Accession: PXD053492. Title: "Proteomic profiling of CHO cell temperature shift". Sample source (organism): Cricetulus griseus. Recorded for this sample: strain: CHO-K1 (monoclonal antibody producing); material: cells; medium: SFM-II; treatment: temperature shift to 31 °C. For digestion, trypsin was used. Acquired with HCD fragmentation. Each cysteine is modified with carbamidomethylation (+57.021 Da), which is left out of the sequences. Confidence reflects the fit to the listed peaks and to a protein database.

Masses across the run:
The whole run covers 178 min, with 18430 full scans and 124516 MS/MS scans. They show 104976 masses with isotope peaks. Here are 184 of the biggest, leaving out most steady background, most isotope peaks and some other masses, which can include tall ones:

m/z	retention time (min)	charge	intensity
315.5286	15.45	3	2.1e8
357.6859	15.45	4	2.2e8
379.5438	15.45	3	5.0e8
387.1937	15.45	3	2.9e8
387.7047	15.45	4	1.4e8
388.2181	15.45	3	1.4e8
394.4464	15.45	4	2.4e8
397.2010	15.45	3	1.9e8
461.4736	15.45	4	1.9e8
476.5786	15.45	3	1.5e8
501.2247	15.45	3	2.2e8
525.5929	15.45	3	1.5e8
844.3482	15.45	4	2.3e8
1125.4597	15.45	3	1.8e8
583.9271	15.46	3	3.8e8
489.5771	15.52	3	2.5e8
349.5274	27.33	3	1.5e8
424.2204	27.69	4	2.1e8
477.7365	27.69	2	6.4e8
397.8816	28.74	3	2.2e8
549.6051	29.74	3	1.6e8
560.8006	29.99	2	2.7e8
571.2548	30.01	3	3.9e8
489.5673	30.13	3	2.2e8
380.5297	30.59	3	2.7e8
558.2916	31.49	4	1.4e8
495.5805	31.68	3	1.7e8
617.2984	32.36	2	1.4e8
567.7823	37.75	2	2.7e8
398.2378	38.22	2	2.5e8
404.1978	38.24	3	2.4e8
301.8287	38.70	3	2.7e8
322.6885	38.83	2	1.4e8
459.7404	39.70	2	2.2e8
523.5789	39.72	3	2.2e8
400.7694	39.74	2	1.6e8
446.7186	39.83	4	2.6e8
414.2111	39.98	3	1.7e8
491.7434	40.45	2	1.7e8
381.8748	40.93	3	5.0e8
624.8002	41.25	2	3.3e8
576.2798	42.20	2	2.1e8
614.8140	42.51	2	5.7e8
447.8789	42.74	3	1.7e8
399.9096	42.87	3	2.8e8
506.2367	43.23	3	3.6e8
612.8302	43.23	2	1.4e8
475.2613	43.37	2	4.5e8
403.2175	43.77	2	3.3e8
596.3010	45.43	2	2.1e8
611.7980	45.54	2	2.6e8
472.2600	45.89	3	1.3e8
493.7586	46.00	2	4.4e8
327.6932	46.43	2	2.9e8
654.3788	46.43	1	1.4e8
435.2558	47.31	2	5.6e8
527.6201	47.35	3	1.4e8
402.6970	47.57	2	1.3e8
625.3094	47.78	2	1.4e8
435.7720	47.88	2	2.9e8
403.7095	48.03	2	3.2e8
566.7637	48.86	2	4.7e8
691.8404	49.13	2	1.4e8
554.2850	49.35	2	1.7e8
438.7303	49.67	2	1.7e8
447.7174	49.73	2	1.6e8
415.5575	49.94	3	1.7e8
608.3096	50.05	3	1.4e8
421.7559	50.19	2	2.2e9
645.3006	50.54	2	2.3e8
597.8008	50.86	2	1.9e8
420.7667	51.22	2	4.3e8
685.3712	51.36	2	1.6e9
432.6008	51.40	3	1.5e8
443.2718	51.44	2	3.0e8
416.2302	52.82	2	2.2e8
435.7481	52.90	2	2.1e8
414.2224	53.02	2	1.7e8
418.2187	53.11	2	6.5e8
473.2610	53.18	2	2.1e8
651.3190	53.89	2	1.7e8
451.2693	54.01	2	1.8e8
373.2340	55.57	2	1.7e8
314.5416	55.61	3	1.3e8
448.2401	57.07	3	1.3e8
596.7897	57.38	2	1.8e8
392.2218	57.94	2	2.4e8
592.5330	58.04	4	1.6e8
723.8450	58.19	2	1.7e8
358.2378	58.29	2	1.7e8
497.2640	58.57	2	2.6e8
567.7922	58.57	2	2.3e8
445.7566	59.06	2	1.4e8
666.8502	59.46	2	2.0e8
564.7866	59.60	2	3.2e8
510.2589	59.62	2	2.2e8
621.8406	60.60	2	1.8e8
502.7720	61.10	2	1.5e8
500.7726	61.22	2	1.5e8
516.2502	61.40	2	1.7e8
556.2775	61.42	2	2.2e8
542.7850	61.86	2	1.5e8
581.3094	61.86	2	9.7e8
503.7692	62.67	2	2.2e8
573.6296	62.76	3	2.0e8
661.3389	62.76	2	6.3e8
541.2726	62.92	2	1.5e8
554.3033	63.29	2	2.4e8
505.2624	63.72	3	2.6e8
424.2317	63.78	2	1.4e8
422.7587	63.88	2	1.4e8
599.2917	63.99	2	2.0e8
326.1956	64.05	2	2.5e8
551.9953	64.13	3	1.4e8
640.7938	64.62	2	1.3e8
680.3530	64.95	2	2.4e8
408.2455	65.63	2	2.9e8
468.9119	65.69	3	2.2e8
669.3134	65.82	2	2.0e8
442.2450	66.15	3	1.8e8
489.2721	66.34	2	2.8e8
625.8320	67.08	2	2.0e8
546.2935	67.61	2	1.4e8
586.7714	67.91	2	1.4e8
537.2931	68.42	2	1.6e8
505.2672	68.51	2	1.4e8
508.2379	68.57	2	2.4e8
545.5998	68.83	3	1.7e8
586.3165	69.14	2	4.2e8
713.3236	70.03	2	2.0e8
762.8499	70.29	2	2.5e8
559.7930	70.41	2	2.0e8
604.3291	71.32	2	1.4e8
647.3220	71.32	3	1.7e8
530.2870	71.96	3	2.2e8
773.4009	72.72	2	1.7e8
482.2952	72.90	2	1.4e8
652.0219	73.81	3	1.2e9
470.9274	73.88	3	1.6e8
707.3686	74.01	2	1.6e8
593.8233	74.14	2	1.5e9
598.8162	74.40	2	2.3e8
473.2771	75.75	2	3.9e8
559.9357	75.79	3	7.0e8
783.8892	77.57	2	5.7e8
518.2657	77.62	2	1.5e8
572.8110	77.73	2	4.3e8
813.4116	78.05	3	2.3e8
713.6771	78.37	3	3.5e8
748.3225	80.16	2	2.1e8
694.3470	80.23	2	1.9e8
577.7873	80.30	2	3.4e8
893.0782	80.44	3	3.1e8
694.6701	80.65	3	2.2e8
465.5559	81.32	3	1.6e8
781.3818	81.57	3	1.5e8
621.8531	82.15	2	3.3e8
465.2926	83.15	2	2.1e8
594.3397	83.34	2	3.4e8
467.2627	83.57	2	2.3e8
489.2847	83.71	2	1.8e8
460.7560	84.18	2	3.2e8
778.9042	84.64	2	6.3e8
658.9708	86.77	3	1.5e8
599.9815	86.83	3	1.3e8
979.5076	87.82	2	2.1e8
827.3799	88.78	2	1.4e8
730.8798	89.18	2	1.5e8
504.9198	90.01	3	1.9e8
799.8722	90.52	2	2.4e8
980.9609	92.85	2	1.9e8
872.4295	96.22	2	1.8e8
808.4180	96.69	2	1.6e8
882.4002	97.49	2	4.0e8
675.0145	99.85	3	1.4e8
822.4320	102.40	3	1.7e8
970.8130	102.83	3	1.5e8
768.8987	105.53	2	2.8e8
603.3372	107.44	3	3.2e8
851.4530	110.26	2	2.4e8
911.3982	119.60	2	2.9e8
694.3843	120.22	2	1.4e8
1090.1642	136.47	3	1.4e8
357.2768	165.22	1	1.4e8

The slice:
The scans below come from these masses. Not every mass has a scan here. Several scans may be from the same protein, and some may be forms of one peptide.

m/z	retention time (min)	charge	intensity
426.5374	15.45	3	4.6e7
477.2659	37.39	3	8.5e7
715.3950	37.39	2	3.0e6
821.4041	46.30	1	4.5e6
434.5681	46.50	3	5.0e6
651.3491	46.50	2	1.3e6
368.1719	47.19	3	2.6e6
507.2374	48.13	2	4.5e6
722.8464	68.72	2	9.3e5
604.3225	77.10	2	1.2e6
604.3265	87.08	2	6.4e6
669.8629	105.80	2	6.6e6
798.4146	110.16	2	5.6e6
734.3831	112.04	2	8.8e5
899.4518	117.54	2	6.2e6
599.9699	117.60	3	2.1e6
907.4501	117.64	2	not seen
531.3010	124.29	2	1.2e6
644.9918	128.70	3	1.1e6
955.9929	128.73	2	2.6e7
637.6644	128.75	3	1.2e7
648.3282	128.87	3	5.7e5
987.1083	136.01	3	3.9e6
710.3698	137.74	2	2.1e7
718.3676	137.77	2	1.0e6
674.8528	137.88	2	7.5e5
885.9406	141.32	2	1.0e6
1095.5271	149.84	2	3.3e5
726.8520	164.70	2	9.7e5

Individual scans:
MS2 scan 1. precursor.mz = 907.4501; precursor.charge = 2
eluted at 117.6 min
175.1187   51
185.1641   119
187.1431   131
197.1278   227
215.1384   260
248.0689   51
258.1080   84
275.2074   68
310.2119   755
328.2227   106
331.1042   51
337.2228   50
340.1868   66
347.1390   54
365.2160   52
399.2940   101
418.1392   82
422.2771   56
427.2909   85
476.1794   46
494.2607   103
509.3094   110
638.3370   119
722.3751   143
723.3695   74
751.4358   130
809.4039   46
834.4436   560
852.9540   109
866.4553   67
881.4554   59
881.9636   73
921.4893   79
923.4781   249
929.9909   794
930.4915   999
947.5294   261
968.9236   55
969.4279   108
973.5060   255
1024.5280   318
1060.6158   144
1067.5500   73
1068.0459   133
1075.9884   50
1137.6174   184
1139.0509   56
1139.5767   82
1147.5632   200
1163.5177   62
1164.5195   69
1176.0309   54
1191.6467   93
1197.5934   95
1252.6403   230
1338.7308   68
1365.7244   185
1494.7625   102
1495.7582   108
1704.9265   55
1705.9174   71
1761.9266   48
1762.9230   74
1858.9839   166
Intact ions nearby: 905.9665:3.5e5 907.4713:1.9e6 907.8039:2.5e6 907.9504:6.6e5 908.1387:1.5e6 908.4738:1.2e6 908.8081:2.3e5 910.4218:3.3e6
Sequence: AM(ox)QEFMILPVGASTFR, very strong, 99%
Peak identities:
175.1187 → y1
310.2119 → int. LPV
347.1390 → b3
476.1794 → b4
834.4436 → y8
930.4915 → y9-NH3
947.5294 → y9
1060.6158 → y10
1191.6467 → y11
1338.7308 → y12

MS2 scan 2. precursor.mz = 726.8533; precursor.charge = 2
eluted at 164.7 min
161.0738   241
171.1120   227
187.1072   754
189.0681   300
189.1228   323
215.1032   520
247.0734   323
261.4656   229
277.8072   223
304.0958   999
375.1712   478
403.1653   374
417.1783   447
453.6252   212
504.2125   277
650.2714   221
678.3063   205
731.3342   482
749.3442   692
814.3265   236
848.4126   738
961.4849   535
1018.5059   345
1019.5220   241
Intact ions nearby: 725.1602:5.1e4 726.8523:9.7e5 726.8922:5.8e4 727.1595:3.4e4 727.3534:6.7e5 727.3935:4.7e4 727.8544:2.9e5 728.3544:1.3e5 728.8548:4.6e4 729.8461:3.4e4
Sequence: AGYTEQVVIGMDVA, strong, 90%
Peak identities:
161.0738 → int. GM-CO
171.1120 → y2-H2O
187.1072 → int. DV-CO
189.0681 → int. GM
189.1228 → y2
215.1032 → int. DV
247.0734 → int. MD
304.0958 → int. GMD
375.1712 → b4-H2O
403.1653 → int. GMDV
417.1783 → y4-H2O
504.2125 → b5-H2O
650.2714 → b6
731.3342 → b7-H2O
749.3442 → b7
848.4126 → b8
961.4849 → b9
1018.5059 → b10

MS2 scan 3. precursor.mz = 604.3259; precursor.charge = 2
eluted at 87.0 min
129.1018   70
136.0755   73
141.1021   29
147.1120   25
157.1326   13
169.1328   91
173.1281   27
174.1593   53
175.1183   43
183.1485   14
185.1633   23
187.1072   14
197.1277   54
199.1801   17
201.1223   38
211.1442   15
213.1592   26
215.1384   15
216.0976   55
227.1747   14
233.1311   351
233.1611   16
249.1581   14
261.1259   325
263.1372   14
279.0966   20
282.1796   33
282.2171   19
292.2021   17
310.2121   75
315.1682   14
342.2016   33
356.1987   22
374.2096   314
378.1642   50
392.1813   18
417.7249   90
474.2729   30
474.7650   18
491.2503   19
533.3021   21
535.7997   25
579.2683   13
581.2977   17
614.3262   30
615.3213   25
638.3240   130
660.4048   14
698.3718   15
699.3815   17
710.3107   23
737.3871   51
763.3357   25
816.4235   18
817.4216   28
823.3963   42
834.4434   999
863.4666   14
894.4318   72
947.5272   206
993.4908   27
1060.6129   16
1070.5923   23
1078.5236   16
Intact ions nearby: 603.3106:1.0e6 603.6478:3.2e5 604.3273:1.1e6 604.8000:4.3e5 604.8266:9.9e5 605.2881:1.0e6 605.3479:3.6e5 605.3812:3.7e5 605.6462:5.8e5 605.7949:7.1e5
Relative to scan 1, this peptide measures about 606.25 Da lighter. Shared peaks include that scan's y1, y8, y9 and y10.
Sequence: M(ox)ILPVGASTFR, very strong, 99%
Peak identities:
175.1183 → y1
183.1485 → int. LP-CO
197.1277 → b2-CH4SO
199.1801 → int. IL-CO
211.1442 → int. LP
216.0976 → int. GAS
227.1747 → int. IL
233.1311 → a2
261.1259 → b2
310.2121 → b3-CH4SO
356.1987 → b3-H2O
374.2096 → b3
417.7249 → y8 2+
581.2977 → y5
638.3240 → y6
737.3871 → y7
817.4216 → y8-NH3
834.4434 → y8
947.5272 → y9
1060.6129 → y10

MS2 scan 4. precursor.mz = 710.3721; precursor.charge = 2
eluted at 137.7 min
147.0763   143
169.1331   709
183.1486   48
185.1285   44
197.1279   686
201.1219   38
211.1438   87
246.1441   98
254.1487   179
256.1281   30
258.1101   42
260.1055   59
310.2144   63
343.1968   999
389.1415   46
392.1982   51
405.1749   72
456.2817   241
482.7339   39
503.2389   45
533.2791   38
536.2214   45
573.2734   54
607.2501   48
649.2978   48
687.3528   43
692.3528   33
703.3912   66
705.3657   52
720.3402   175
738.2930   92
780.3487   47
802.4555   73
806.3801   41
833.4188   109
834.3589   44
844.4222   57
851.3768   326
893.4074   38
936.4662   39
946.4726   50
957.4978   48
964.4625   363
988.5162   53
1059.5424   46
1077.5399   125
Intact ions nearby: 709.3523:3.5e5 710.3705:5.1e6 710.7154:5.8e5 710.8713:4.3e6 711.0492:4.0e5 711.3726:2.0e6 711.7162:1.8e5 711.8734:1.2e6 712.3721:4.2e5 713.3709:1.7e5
Sequence: LAMQEFMILPVGA, very strong, 99%
Peak identities:
147.0763 → y2
169.1331 → int. PV-CO
183.1486 → int. LP-CO
185.1285 → b2
197.1279 → int. PV
211.1438 → int. LP
246.1441 → y3
254.1487 → int. PVG
258.1101 → int. QE
260.1055 → int. MQ
310.2144 → int. LPV
343.1968 → y4
392.1982 → int. FMI
405.1749 → int. QEF
456.2817 → y5
573.2734 → b5
720.3402 → b6
834.3589 → b7-NH3
851.3768 → b7
936.4662 → a8
964.4625 → b8
1059.5424 → b9-H2O
1077.5399 → b9

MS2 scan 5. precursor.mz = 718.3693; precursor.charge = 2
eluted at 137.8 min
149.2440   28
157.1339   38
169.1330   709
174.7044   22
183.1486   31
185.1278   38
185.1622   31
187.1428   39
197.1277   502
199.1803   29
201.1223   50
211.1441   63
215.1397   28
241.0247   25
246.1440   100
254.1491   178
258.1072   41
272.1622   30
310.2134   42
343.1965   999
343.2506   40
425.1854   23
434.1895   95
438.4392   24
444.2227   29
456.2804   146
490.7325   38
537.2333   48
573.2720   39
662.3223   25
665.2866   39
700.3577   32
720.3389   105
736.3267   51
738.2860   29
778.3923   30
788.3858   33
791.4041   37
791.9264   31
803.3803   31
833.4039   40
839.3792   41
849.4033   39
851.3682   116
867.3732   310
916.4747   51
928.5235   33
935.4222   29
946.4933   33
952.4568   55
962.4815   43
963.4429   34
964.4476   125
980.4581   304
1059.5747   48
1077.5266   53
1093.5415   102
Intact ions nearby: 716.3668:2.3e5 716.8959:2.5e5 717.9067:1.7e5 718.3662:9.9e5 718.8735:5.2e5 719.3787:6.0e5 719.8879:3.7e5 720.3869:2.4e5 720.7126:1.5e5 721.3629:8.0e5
Compared with scan 4, the neutral mass is about 15.99 Da heavier. Recurring here: scan 4's b2, b5, b6, y3, y4 and y5. Moved by the same mass: that scan's b7 to 867.3732, b8 to 980.4581, b9 to 1093.5415.
Sequence: LAMQEFM(ox)ILPVGA, very strong, 99%
Peak identities:
157.1339 → a2
169.1330 → int. PV-CO
183.1486 → int. LP-CO
185.1278 → b2
197.1277 → int. PV
211.1441 → int. LP
246.1440 → y3
254.1491 → int. PVG
258.1072 → int. QE
310.2134 → int. LPV
343.1965 → y4
444.2227 → b4
456.2804 → y5
537.2333 → int. EFM(ox)I
573.2720 → b5
720.3389 → b6
839.3792 → a7
867.3732 → b7
952.4568 → a8
980.4581 → b8
1093.5415 → b9

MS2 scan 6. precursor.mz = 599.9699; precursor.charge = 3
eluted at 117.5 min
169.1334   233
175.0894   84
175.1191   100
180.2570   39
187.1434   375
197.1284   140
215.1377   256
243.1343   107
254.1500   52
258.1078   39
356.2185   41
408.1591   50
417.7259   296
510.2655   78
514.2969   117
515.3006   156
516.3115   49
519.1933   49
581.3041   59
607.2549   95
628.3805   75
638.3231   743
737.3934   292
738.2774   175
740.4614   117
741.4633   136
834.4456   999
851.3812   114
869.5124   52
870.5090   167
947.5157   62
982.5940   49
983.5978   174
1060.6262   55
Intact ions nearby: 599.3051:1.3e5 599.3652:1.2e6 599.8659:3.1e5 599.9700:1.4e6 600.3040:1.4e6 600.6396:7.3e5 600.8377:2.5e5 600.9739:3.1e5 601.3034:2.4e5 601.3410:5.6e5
Against scan 1, this peptide measures about 16.00 Da lighter. Shared peaks include scan 1's y1, y8 and y10.
Sequence: AMQEFMILPVGASTFR, very strong, 99%
Peak identities:
169.1334 → int. PV-CO
175.0894 → a2
175.1191 → y1
197.1284 → int. PV
254.1500 → int. PVG
258.1078 → int. QE
408.1591 → int. EFM
417.7259 → y8 2+
510.2655 → y4
581.3041 → y5
607.2549 → b5
638.3231 → y6
737.3934 → y7
834.4456 → y8
851.3812 → b7
1060.6262 → y10

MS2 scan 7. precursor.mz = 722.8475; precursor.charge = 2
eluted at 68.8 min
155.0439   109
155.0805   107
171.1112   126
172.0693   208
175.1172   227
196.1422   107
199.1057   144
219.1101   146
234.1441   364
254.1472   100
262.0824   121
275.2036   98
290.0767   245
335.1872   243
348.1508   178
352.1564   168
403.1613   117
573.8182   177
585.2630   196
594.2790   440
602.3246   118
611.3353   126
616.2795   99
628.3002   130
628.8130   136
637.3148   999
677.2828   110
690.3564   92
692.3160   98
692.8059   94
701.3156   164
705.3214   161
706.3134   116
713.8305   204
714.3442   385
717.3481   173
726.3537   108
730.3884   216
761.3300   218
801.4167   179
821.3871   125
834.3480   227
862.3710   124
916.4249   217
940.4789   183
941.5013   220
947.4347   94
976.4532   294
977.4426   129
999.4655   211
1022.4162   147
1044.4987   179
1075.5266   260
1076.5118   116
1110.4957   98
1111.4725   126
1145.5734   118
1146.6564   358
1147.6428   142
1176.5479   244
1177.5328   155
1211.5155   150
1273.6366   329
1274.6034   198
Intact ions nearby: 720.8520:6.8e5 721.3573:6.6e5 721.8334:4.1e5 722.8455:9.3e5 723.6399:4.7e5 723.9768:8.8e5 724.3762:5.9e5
Sequence: GNPTVEVDLYTSK with a sodium ion in place of a proton (+21.982 Da); the site is not settled, strong, 90%
Peak identities:
155.0439 → b2-NH3
172.0693 → b2
234.1441 → y2
335.1872 → y3
352.1564 → b4-H2O
611.3353 → y5
628.3002 → y11-H2O 2+
628.8130 → y11-NH3 2+
637.3148 → y11 2+
701.3156 → b7-H2O
713.8305 → precursor-H2O 2+
714.3442 → precursor-NH3 2+
726.3537 → y6
834.3480 → b8
947.4347 → b9
976.4532 → y8
1075.5266 → y9
1110.4957 → b10
1176.5479 → y10
1273.6366 → y11

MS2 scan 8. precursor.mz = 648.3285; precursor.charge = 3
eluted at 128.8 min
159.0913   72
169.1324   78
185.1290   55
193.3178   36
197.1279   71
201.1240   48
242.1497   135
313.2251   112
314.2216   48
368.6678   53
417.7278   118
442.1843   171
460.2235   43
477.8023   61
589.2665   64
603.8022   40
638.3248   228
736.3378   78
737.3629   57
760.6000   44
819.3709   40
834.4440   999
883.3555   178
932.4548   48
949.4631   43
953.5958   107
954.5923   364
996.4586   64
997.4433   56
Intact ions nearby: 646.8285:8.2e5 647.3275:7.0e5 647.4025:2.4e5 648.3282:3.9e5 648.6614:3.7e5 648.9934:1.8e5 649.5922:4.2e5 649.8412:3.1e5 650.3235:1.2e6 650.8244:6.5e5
Against scan 3, the neutral mass is about 735.33 Da heavier. The peaks in common include scan 3's y6, y8 and y8 2+. Shifted by that mass: scan 3's b2 to 996.4586 (b8 here).
Sequence: LAM(ox)QEFM(ox)ILPVGASTFR, very strong, 99%
Peak identities:
169.1324 → int. PV-CO
185.1290 → b2
197.1279 → int. PV
417.7278 → y8 2+
460.2235 → b4
589.2665 → b5
638.3248 → y6
736.3378 → b6
819.3709 → b7-CH4SO
834.4440 → y8
883.3555 → b7
932.4548 → b8-CH4SO
996.4586 → b8

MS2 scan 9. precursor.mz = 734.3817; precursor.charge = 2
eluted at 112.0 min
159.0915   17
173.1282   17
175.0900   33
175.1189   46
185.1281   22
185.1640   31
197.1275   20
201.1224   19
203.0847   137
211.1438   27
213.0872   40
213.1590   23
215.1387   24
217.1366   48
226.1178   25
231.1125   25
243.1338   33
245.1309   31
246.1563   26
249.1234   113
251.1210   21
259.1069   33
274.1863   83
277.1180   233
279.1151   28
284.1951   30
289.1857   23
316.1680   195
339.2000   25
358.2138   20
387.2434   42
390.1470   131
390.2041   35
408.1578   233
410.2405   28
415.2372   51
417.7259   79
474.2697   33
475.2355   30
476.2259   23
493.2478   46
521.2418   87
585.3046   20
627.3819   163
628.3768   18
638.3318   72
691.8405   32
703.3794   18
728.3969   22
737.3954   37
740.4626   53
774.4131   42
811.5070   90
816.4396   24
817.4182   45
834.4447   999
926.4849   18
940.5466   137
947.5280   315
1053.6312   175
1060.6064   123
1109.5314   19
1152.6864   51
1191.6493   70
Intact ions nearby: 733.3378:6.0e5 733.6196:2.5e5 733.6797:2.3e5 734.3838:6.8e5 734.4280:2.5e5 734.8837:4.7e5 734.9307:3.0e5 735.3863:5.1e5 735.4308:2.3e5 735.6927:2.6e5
Compared with scan 6, this peptide measures about 330.14 Da lighter. The peaks in common include scan 6's y1, y7, y8, y8 2+ and y10. Moved by the same mass: scan 6's b5 to 277.1180 (b2 here), b7 to 521.2418 (b4 here).
Sequence: EFMILPVGASTFR, very strong, 99%
Peak identities:
175.1189 → y1
197.1275 → int. PV
211.1438 → int. LP
217.1366 → int. MI-CO
245.1309 → int. MI
249.1234 → a2
251.1210 → int. FM-CO
259.1069 → b2-H2O
277.1180 → b2
279.1151 → int. FM
358.2138 → int. MIL
390.1470 → b3-H2O
408.1578 → b3
417.7259 → y8 2+
474.2697 → y9 2+
493.2478 → a4
521.2418 → b4
737.3954 → y7
816.4396 → y8-H2O
817.4182 → y8-NH3
834.4447 → y8
947.5280 → y9
1060.6064 → y10
1191.6493 → y11

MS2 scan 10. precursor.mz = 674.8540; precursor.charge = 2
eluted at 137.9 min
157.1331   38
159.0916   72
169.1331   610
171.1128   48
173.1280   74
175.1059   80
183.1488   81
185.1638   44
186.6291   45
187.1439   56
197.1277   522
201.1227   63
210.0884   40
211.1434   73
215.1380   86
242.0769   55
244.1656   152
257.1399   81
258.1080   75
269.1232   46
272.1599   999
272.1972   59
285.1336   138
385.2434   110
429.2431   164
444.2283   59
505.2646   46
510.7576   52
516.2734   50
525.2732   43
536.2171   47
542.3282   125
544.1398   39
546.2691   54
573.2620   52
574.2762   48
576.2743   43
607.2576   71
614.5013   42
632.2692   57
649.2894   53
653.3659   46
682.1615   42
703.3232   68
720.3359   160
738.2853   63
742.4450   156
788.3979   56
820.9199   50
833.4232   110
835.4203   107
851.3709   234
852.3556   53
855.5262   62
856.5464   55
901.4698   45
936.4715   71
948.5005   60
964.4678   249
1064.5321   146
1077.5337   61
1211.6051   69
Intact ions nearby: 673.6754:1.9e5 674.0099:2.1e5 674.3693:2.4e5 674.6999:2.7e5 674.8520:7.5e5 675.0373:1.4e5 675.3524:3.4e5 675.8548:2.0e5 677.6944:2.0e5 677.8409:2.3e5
Compared with scan 4, this peptide measures about 71.04 Da lighter. Recurring here: scan 4's b5, b6, b7, b8 and b9. Shifted by that mass: that scan's y3 to 175.1059 (y2 here), y4 to 272.1599 (y3 here), y5 to 385.2434 (y4 here).
Sequence: LAMQEFMILPVG, very strong, 99%
Peak identities:
157.1331 → a2
175.1059 → y2
272.1599 → y3
385.2434 → y4
444.2283 → b4
536.2171 → int. MQEF
573.2620 → b5
703.3232 → b6-NH3
720.3359 → b6
851.3709 → b7
964.4678 → b8
1077.5337 → b9

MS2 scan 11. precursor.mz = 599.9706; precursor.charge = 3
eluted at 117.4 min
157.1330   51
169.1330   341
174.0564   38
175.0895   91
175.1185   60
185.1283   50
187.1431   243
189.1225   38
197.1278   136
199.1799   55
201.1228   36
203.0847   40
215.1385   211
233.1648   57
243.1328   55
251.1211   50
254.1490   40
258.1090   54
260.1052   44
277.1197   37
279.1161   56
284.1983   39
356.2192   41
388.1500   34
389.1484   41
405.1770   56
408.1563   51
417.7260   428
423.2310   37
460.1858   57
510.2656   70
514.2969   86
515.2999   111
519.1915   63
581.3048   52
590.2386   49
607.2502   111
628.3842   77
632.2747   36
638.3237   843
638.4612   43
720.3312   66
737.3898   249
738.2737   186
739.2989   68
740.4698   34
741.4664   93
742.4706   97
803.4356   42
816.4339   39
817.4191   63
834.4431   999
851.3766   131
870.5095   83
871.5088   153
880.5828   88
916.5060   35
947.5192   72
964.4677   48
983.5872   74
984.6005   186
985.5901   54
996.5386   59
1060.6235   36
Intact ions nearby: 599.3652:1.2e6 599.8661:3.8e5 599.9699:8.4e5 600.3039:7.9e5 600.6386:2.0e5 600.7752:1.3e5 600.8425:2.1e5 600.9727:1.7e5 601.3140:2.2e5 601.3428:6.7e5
The same precursor as scan 6 and at about the same time. The peaks in common include that scan's y1, y4, y5, y6, y7, y8, y8 2+ and y10.
Sequence: AMQEFMILPVGASTFR, very strong, 99%
Peak identities:
169.1330 → int. PV-CO
175.0895 → a2
175.1185 → y1
197.1278 → int. PV
203.0847 → b2
251.1211 → int. FM-CO
254.1490 → int. PVG
258.1090 → int. QE
260.1052 → int. MQ
277.1197 → int. EF
279.1161 → int. FM
389.1484 → int. MQE
405.1770 → int. QEF
408.1563 → int. EFM
417.7260 → y8 2+
423.2310 → y3
460.1858 → b4
510.2656 → y4
581.3048 → y5
607.2502 → b5
638.3237 → y6
737.3898 → y7
816.4339 → y8-H2O
817.4191 → y8-NH3
834.4431 → y8
851.3766 → b7
947.5192 → y9
964.4677 → b8
1060.6235 → y10

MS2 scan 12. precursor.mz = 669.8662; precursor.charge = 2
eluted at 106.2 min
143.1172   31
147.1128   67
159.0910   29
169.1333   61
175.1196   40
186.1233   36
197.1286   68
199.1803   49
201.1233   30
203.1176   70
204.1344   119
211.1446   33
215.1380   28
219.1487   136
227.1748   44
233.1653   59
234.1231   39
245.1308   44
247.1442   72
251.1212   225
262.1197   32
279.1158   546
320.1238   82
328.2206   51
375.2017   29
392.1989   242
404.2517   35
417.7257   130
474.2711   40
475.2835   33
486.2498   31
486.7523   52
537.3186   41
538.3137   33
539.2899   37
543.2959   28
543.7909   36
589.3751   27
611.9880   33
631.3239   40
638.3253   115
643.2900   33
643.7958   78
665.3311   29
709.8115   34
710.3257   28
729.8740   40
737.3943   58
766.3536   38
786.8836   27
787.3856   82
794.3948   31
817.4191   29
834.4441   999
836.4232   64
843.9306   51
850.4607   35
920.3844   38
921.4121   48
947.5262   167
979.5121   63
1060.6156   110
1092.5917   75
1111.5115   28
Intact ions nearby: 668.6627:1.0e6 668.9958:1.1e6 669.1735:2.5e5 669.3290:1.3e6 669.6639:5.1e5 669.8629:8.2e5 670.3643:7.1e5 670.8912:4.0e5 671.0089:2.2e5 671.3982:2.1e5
Compared with scan 9, this peptide measures about 129.03 Da lighter. The peaks in common include scan 9's y1, y7, y8, y8 2+, y9, y9 2+ and y10.
Sequence: FMILPVGASTFR, very strong, 99%
Peak identities:
169.1333 → int. PV-CO
175.1196 → y1
197.1286 → int. PV
199.1803 → int. IL-CO
211.1446 → int. LP
227.1748 → int. IL
245.1308 → int. MI
251.1212 → a2
279.1158 → b2
392.1989 → b3
417.7257 → y8 2+
474.2711 → y9 2+
638.3253 → y6
737.3943 → y7
817.4191 → y8-NH3
834.4441 → y8
947.5262 → y9
1060.6156 → y10

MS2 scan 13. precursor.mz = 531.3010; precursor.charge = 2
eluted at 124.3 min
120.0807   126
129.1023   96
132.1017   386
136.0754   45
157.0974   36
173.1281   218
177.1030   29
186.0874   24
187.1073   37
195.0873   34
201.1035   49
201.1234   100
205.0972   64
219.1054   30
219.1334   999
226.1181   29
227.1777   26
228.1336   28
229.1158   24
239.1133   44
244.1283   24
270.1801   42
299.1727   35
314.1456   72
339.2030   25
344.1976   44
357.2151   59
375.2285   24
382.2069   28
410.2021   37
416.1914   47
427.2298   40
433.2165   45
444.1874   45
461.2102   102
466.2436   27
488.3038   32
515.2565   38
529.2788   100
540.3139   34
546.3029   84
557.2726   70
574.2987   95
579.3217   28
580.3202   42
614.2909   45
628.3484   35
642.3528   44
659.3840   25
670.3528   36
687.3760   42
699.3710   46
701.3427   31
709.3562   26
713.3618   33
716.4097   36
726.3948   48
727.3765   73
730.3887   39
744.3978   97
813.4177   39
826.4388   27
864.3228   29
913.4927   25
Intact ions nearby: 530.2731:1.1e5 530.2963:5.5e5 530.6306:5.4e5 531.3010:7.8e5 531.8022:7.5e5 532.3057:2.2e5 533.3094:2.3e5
Sequence: FGANAILGVSL, strong, 85% / FGANAILGVSI, very weak, 15%
The sequence fits with Ile and with Leu.
Peak identities (first sequence):
120.0807 → imm F
129.1023 → int. GV-CO
132.1017 → y1
157.0974 → int. GV
177.1030 → a2
186.0874 → int. AN
187.1073 → int. VS
201.1234 → y2-H2O
205.0972 → b2
219.1334 → y2
226.1181 → int. GVS-H2O
244.1283 → int. GVS
270.1801 → int. LGV
299.1727 → int. NAI
314.1456 → int. GANA
357.2151 → y4-H2O
375.2285 → y4
433.2165 → a5
444.1874 → b5-NH3
461.2102 → b5
488.3038 → y5
546.3029 → a6
557.2726 → b6-NH3
574.2987 → b6
659.3840 → a7
670.3528 → b7-NH3
687.3760 → b7
716.4097 → a8
726.3948 → b8-H2O
727.3765 → b8-NH3
744.3978 → b8
826.4388 → b9-NH3
913.4927 → b10-NH3

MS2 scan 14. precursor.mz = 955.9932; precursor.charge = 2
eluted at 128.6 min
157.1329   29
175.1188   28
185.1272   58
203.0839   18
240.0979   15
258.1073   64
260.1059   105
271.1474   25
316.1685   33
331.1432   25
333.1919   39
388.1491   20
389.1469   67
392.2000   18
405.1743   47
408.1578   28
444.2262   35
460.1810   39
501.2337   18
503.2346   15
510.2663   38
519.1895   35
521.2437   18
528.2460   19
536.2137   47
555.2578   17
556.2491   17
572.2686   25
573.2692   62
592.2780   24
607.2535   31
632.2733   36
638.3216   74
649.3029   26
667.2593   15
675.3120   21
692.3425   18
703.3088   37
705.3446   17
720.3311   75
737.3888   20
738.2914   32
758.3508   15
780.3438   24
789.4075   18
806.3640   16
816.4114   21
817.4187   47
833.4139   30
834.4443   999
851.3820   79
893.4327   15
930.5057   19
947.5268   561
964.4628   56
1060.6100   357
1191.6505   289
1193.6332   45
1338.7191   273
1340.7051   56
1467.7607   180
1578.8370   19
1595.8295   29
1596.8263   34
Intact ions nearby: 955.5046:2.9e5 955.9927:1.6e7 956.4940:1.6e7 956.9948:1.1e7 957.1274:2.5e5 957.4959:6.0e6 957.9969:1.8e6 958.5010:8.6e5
Compared with scan 8, this peptide measures about 31.99 Da lighter. Shared peaks include that scan's b2, y6 and y8. Moved by the same mass: scan 8's b7 to 851.3820, b8 to 964.4628.
Sequence: LAMQEFMILPVGASTFR, very strong, 99%
Peak identities:
157.1329 → a2
175.1188 → y1
185.1272 → b2
203.0839 → int. AM
240.0979 → int. QE-H2O
258.1073 → int. QE
260.1059 → int. MQ
316.1685 → b3
331.1432 → int. AMQ
389.1469 → int. MQE
392.2000 → int. FMI
405.1743 → int. QEF
408.1578 → int. EFM
444.2262 → b4
460.1810 → int. AMQE
510.2663 → y4
521.2437 → int. EFMI
536.2137 → int. MQEF
555.2578 → b5-H2O
556.2491 → b5-NH3
573.2692 → b5
638.3216 → y6
692.3425 → a6
703.3088 → b6-NH3
720.3311 → b6
737.3888 → y7
789.4075 → y14-H2O 2+
817.4187 → y8-NH3
834.4443 → y8
851.3820 → b7
930.5057 → y9-NH3
947.5268 → y9
964.4628 → b8
1060.6100 → y10
1191.6505 → y11
1338.7191 → y12
1467.7607 → y13
1595.8295 → y14
1596.8263 → y14 isotope

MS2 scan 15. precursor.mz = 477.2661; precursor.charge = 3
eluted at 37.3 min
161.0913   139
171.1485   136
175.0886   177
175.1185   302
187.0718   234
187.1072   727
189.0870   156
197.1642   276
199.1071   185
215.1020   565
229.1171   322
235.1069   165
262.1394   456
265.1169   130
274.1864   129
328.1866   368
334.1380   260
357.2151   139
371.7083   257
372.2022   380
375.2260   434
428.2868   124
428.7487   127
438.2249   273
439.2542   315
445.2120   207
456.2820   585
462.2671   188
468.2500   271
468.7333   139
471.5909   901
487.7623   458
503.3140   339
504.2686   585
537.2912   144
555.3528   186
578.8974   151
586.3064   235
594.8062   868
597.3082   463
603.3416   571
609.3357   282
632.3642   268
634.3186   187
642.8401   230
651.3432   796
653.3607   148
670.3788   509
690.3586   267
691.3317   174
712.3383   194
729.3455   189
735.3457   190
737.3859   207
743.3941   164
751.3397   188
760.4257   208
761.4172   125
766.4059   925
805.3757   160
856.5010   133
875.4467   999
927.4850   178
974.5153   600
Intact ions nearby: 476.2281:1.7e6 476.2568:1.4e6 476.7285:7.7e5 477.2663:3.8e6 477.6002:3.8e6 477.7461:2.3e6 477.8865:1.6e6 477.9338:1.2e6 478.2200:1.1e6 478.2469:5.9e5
Sequence: KLDVVDQEKIDK, very strong, 99%
Peak identities:
187.1072 → int. DV-CO
215.1020 → int. DV
229.1171 → int. LD
262.1394 → y2
328.1866 → int. LDV
357.2151 → b3
371.7083 → y6-H2O 2+
372.2022 → y6-NH3 2+
375.2260 → y3
428.2868 → a4
438.2249 → y7 2+
439.2542 → b4-NH3
456.2820 → b4
471.5909 → precursor-NH3 3+
487.7623 → y8 2+
503.3140 → y4
537.2912 → y9 2+
555.3528 → b5
586.3064 → y10-NH3 2+
594.8062 → y10 2+
632.3642 → y5
642.8401 → y11-NH3 2+
651.3432 → y11 2+
653.3607 → b6-NH3
670.3788 → b6
743.3941 → y6-NH3
760.4257 → y6
875.4467 → y7
927.4850 → b8
974.5153 → y8

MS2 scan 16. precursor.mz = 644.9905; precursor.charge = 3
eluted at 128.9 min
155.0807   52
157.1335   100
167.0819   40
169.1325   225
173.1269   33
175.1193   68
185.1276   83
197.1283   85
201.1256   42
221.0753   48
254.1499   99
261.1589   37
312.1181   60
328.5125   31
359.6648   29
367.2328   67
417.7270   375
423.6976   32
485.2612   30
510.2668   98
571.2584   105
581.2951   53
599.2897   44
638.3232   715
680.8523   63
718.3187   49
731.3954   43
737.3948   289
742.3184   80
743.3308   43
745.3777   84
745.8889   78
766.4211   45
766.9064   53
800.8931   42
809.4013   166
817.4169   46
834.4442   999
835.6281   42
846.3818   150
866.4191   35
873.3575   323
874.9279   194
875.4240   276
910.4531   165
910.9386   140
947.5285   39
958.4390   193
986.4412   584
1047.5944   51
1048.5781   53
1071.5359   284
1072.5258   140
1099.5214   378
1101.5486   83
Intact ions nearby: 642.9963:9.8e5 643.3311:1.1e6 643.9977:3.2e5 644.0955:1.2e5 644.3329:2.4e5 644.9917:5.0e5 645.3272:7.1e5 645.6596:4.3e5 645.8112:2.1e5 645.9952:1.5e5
Against scan 14, this peptide measures about 21.98 Da heavier. The peaks in common include that scan's b2, y1, y4, y6, y7, y8 and y9. Shifted by that mass: that scan's b6 to 742.3184, b7 to 873.3575, b8 to 986.4412.
Sequence: LAMQEFMILPVGASTFR with a sodium ion in place of a proton (+21.982 Da); the site is not settled, strong, 90%
Peak identities:
157.1335 → a2
169.1325 → int. PV-CO
175.1193 → y1
185.1276 → b2
197.1283 → int. PV
254.1499 → int. PVG
367.2328 → int. LPVG
417.7270 → y8 2+
510.2668 → y4
581.2951 → y5
638.3232 → y6
737.3948 → y7
742.3184 → b6
745.3777 → y13 2+
800.8931 → y14-NH3 2+
809.4013 → y14 2+
817.4169 → y8-NH3
834.4442 → y8
866.4191 → y15-NH3 2+
873.3575 → b7
874.9279 → y15 2+
875.4240 → y15 2+ isotope
910.4531 → y16 2+
947.5285 → y9
986.4412 → b8
1071.5359 → a9
1099.5214 → b9

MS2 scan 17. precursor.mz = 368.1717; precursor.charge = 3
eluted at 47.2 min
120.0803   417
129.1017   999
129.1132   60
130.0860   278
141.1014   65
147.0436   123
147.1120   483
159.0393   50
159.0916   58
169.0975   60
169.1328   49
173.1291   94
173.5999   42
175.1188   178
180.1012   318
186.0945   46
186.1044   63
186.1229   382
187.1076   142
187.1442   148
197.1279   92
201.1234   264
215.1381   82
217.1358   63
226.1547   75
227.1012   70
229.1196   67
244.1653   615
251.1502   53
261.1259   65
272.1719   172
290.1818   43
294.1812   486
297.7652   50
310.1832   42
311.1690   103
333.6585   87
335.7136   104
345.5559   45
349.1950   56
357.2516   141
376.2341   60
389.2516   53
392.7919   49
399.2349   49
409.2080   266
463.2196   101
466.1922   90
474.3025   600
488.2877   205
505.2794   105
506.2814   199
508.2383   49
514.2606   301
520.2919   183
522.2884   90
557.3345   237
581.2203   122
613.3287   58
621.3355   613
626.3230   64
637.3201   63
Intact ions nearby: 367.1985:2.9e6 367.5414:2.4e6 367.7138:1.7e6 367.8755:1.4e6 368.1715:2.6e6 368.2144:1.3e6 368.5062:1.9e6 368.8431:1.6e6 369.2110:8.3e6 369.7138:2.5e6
Sequence: SSQYDLDFK, very strong, 99%
Peak identities:
120.0803 → imm F
129.1017 → y1-H2O
130.0860 → y1-NH3
147.1120 → y1
294.1812 → y2
409.2080 → y3
466.1922 → b4
508.2383 → y8 2+
522.2884 → y4
581.2203 → b5
637.3201 → y5

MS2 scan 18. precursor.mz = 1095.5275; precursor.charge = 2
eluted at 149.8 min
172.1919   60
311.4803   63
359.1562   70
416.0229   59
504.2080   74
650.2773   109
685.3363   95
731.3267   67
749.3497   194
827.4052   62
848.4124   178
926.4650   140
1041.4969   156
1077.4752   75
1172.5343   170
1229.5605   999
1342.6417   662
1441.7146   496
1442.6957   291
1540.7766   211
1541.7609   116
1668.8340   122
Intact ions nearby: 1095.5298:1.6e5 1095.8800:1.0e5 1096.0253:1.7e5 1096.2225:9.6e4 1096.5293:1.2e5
Against scan 2, this peptide measures about 737.35 Da heavier. Shared peaks include that scan's b6, b7 and b8. Shifted by that mass: scan 2's y2 to 926.4650 (y8 here).
Sequence: AGYTEQVVIGMDVAASEFFR, very strong, 99%
Peak identities:
359.1562 → int. TEQ
504.2080 → b5-H2O
650.2773 → b6
685.3363 → y5
731.3267 → b7-H2O
749.3497 → b7
827.4052 → y7
848.4124 → b8
926.4650 → y8
1041.4969 → y9
1172.5343 → y10
1229.5605 → y11
1342.6417 → y12
1441.7146 → y13
1540.7766 → y14
1668.8340 → y15

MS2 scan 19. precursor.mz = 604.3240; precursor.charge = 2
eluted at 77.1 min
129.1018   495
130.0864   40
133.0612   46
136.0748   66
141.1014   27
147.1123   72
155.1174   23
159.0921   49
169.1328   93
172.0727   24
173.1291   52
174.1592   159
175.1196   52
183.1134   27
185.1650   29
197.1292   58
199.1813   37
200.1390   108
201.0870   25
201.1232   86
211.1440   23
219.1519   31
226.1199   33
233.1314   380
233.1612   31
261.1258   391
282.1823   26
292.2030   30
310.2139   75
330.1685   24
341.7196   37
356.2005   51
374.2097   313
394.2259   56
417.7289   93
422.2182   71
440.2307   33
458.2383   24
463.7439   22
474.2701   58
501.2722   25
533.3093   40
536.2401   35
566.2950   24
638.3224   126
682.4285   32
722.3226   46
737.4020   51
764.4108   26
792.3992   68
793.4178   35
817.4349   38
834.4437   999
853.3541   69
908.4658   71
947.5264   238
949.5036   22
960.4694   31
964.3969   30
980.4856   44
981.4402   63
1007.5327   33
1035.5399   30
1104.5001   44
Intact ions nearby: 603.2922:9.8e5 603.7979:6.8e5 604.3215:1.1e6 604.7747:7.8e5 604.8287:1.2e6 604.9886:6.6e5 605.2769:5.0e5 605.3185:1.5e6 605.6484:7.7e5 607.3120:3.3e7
The same precursor as scan 3, but 10 min earlier. Recurring here: scan 3's b2, b3, y1, y6, y7, y8, y8 2+ and y9.
Sequence: M(ox)ILPVGASTFR, very strong, 98%
Peak identities:
175.1196 → y1
197.1292 → b2-CH4SO
211.1440 → int. LP
233.1314 → a2
261.1258 → b2
310.2139 → b3-CH4SO
356.2005 → b3-H2O
374.2097 → b3
417.7289 → y8 2+
474.2701 → y9 2+
638.3224 → y6
737.4020 → y7
834.4437 → y8
947.5264 → y9

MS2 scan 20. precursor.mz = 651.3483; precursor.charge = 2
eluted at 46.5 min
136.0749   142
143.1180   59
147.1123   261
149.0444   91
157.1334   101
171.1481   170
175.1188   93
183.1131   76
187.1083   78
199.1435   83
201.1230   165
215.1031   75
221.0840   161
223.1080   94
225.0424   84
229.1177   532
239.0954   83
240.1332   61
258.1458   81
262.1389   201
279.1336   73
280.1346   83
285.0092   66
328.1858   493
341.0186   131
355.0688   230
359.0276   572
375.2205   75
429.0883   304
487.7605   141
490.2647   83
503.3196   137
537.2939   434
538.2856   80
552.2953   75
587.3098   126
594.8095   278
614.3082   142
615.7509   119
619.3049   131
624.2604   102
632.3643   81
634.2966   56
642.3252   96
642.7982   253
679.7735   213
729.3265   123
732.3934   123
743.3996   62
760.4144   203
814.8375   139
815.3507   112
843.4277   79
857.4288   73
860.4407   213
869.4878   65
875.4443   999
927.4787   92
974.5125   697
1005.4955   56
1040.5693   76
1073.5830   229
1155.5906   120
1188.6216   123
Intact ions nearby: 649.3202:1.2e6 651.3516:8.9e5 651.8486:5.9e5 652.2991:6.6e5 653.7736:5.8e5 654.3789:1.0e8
Relative to scan 15, the neutral mass is about 128.09 Da lighter. The peaks in common include scan 15's y4, y5, y6, y7, y8, y8 2+, y9 2+ and y10 2+. Moved by the same mass: scan 15's b3 to 229.1177 (b2 here), b4 to 328.1858 (b3 here).
Sequence: LDVVDQEKIDK, very strong, 99%
Peak identities:
147.1123 → y1
171.1481 → int. VV-CO
187.1083 → int. DV-CO
199.1435 → int. VV
201.1230 → a2
215.1031 → int. DV
229.1177 → b2
240.1332 → int. EK-H2O
258.1458 → int. EK
262.1389 → y2
328.1858 → b3
375.2205 → y3
487.7605 → y8 2+
503.3196 → y4
537.2939 → y9 2+
594.8095 → y10 2+
632.3643 → y5
743.3996 → y6-NH3
760.4144 → y6
857.4288 → y7-H2O
875.4443 → y7
927.4787 → b8
974.5125 → y8
1040.5693 → b9
1073.5830 → y9
1155.5906 → b10
1188.6216 → y10

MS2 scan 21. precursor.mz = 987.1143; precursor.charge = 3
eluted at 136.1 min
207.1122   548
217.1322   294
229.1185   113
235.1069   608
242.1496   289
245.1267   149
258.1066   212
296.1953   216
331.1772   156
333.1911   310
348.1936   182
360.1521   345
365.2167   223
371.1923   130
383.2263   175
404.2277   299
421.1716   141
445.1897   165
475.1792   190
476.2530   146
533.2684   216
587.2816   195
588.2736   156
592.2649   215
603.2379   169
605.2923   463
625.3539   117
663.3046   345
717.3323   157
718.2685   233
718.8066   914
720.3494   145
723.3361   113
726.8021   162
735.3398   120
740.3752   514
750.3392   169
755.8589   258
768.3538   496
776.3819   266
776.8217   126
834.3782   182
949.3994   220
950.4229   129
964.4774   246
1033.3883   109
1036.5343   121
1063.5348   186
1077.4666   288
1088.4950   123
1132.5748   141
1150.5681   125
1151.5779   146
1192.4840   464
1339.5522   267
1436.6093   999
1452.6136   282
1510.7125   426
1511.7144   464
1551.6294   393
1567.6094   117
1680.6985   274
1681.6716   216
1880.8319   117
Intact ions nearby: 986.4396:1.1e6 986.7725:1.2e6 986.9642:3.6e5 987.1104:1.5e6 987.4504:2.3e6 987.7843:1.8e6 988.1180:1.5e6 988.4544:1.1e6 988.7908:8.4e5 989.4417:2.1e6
Sequence: SYIQEYPVVSIEDPFDQDDWEAWK, very strong, 99%
Peak identities:
296.1953 → int. PVV
333.1911 → y2
360.1521 → int. DPF
371.1923 → int. IQE
383.2263 → int. PVVS
404.2277 → y3
421.1716 → int. QEY
445.1897 → int. SIED
475.1792 → int. DPFD
533.2684 → y4
603.2379 → int. PFDQD
625.3539 → int. PVVSIE
718.2685 → int. PFDQDD
718.8066 → y11 2+
834.3782 → y6
949.3994 → y7
1077.4666 → y8
1088.4950 → y18 2+
1192.4840 → y9
1339.5522 → y10
1436.6093 → y11
1551.6294 → y12
1680.6985 → y13

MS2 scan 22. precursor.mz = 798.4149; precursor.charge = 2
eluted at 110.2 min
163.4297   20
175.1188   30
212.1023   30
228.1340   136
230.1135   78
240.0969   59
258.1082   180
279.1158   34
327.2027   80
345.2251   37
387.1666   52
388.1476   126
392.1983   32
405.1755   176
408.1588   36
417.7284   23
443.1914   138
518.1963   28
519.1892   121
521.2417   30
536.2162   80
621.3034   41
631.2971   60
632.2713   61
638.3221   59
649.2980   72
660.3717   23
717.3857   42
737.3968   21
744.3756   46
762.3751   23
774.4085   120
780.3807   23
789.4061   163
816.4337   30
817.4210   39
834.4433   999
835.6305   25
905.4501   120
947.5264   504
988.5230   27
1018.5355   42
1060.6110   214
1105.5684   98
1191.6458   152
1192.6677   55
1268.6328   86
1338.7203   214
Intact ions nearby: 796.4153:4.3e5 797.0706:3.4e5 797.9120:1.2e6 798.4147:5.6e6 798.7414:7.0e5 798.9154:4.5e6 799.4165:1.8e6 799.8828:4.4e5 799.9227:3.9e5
Compared with scan 9, this peptide measures about 128.07 Da heavier. Shared peaks include scan 9's y1, y7, y8, y8 2+, y9, y10 and y11. Moved by the same mass: scan 9's b2 to 405.1755 (b3 here), b3 to 536.2162 (b4 here), b4 to 649.2980 (b5 here).
Sequence: QEFMILPVGASTFR, very strong, 99%
Peak identities:
175.1188 → y1
228.1340 → int. VGA
230.1135 → a2
240.0969 → b2-H2O
258.1082 → b2
279.1158 → int. FM
387.1666 → b3-H2O
388.1476 → b3-NH3
392.1983 → int. FMI
405.1755 → b3
408.1588 → int. EFM
417.7284 → y8 2+
519.1892 → b4-NH3
521.2417 → int. EFMI
536.2162 → b4
621.3034 → y6-NH3
631.2971 → b5-H2O
632.2713 → b5-NH3
638.3221 → y6
649.2980 → b5
737.3968 → y7
744.3756 → b6-H2O
762.3751 → b6
789.4061 → precursor-H2O 2+
816.4337 → y8-H2O
817.4210 → y8-NH3
834.4433 → y8
947.5264 → y9
1060.6110 → y10
1191.6458 → y11
1338.7203 → y12

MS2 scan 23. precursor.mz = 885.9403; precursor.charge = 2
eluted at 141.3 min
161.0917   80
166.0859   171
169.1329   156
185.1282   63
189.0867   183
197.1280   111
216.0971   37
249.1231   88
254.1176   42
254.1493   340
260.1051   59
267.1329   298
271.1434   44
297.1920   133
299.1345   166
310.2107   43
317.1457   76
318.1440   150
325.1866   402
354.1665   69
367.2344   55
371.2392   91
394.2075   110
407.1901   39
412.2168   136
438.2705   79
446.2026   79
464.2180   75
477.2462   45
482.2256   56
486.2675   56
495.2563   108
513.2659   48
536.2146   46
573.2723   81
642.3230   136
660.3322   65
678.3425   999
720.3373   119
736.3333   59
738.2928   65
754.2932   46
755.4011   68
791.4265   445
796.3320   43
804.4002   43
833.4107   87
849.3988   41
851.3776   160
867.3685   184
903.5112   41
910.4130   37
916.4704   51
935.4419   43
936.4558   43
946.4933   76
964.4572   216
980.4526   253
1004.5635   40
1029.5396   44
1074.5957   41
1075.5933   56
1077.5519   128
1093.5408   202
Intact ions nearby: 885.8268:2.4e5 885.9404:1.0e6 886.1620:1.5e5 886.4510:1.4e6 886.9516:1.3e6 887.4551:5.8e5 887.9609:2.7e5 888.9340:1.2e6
Against scan 5, this peptide measures about 335.14 Da heavier. The peaks in common include that scan's b2, b5, b6, b7, b8 and b9. Shifted by that mass: that scan's y4 to 678.3425 (y7 here), y5 to 791.4265 (y8 here).
Sequence: LAMQEFM(ox)ILPVGASTF, strong, 90% / LAM(ox)QEFMILPVGASTF, very weak, 5%
Same sequence; the site is what is uncertain.
Peak identities (first sequence):
161.0917 → int. ST-CO
166.0859 → y1
169.1329 → int. PV-CO
185.1282 → b2
189.0867 → int. ST
197.1280 → int. PV
216.0971 → int. GAS
249.1231 → y2-H2O
254.1493 → int. PVG
260.1051 → int. MQ
267.1329 → y2
310.2107 → int. LPV
317.1457 → int. GAST
325.1866 → int. PVGA
354.1665 → y3
367.2344 → int. LPVG
407.1901 → y4-H2O
412.2168 → int. PVGAS
464.2180 → y5-H2O
482.2256 → y5
513.2659 → int. PVGAST
536.2146 → int. MQEF
573.2723 → b5
660.3322 → y7-H2O
678.3425 → y7
720.3373 → b6
791.4265 → y8
867.3685 → b7
980.4526 → b8
1029.5396 → b9-CH4SO
1093.5408 → b9

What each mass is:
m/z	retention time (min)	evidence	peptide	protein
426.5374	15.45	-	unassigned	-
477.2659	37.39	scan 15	KLDVVDQEKIDK	phosphopyruvate hydratase (A0A9J7JD91)
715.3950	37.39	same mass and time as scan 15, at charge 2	KLDVVDQEKIDK	phosphopyruvate hydratase (A0A9J7JD91)
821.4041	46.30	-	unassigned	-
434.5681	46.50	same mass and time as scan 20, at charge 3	LDVVDQEKIDK	phosphopyruvate hydratase (A0A9J7JD91)
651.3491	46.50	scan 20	LDVVDQEKIDK	phosphopyruvate hydratase (A0A9J7JD91)
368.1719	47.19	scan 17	SSQYDLDFK	a variant or close relative of phosphopyruvate hydratase (A0A9J7JD91)
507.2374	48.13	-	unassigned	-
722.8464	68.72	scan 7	GNPTVEVDLYTSK plus a sodium ion in place of a proton (+21.982 Da), site not determined	phosphopyruvate hydratase (A0A9J7JD91)
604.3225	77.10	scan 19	M(ox)ILPVGASTFR	phosphopyruvate hydratase (A0A9J7JD91)
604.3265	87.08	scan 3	M(ox)ILPVGASTFR	phosphopyruvate hydratase (A0A9J7JD91)
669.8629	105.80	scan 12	FMILPVGASTFR	phosphopyruvate hydratase (A0A9J7JD91)
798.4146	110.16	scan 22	QEFMILPVGASTFR	phosphopyruvate hydratase (A0A9J7JD91)
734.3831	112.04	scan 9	EFMILPVGASTFR	phosphopyruvate hydratase (A0A9J7JD91)
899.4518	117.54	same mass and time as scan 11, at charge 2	AMQEFMILPVGASTFR	phosphopyruvate hydratase (A0A9J7JD91)
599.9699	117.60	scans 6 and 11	AMQEFMILPVGASTFR	phosphopyruvate hydratase (A0A9J7JD91)
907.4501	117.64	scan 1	AM(ox)QEFMILPVGASTFR	phosphopyruvate hydratase (A0A9J7JD91)
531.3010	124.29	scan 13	FGANAILGVSL	phosphopyruvate hydratase (A0A9J7JD91)
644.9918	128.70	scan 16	LAMQEFMILPVGASTFR with a sodium ion in place of a proton (+21.982 Da) (unlocalised)	phosphopyruvate hydratase (A0A9J7JD91)
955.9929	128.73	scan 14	LAMQEFMILPVGASTFR	phosphopyruvate hydratase (A0A9J7JD91)
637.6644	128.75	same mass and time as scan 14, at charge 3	LAMQEFMILPVGASTFR	phosphopyruvate hydratase (A0A9J7JD91)
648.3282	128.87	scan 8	LAM(ox)QEFM(ox)ILPVGASTFR	phosphopyruvate hydratase (A0A9J7JD91)
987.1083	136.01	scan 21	SYIQEYPVVSIEDPFDQDDWEAWK	a variant or close relative of phosphopyruvate hydratase (A0A9J7JD91)
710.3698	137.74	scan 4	LAMQEFMILPVGA	phosphopyruvate hydratase (A0A9J7JD91)
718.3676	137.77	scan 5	LAMQEFM(ox)ILPVGA	phosphopyruvate hydratase (A0A9J7JD91)
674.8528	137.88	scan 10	LAMQEFMILPVG	phosphopyruvate hydratase (A0A9J7JD91)
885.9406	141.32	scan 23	LAMQEFM(ox)ILPVGASTF (site uncertain)	phosphopyruvate hydratase (A0A9J7JD91)
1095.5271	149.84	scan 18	AGYTEQVVIGMDVAASEFFR	phosphopyruvate hydratase (A0A9J7JD91)
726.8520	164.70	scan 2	AGYTEQVVIGMDVA	phosphopyruvate hydratase (A0A9J7JD91)

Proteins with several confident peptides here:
- Scans 1, 2, 3, 4, 5, 6, 7, 8, 9, 10, 11, 12, 13, 14, 15, 16, 17, 18, 19, 20, 21, 22 and 23: 17 peptides of phosphopyruvate hydratase (LOC113830659, A0A9J7JD91) or of its close relatives.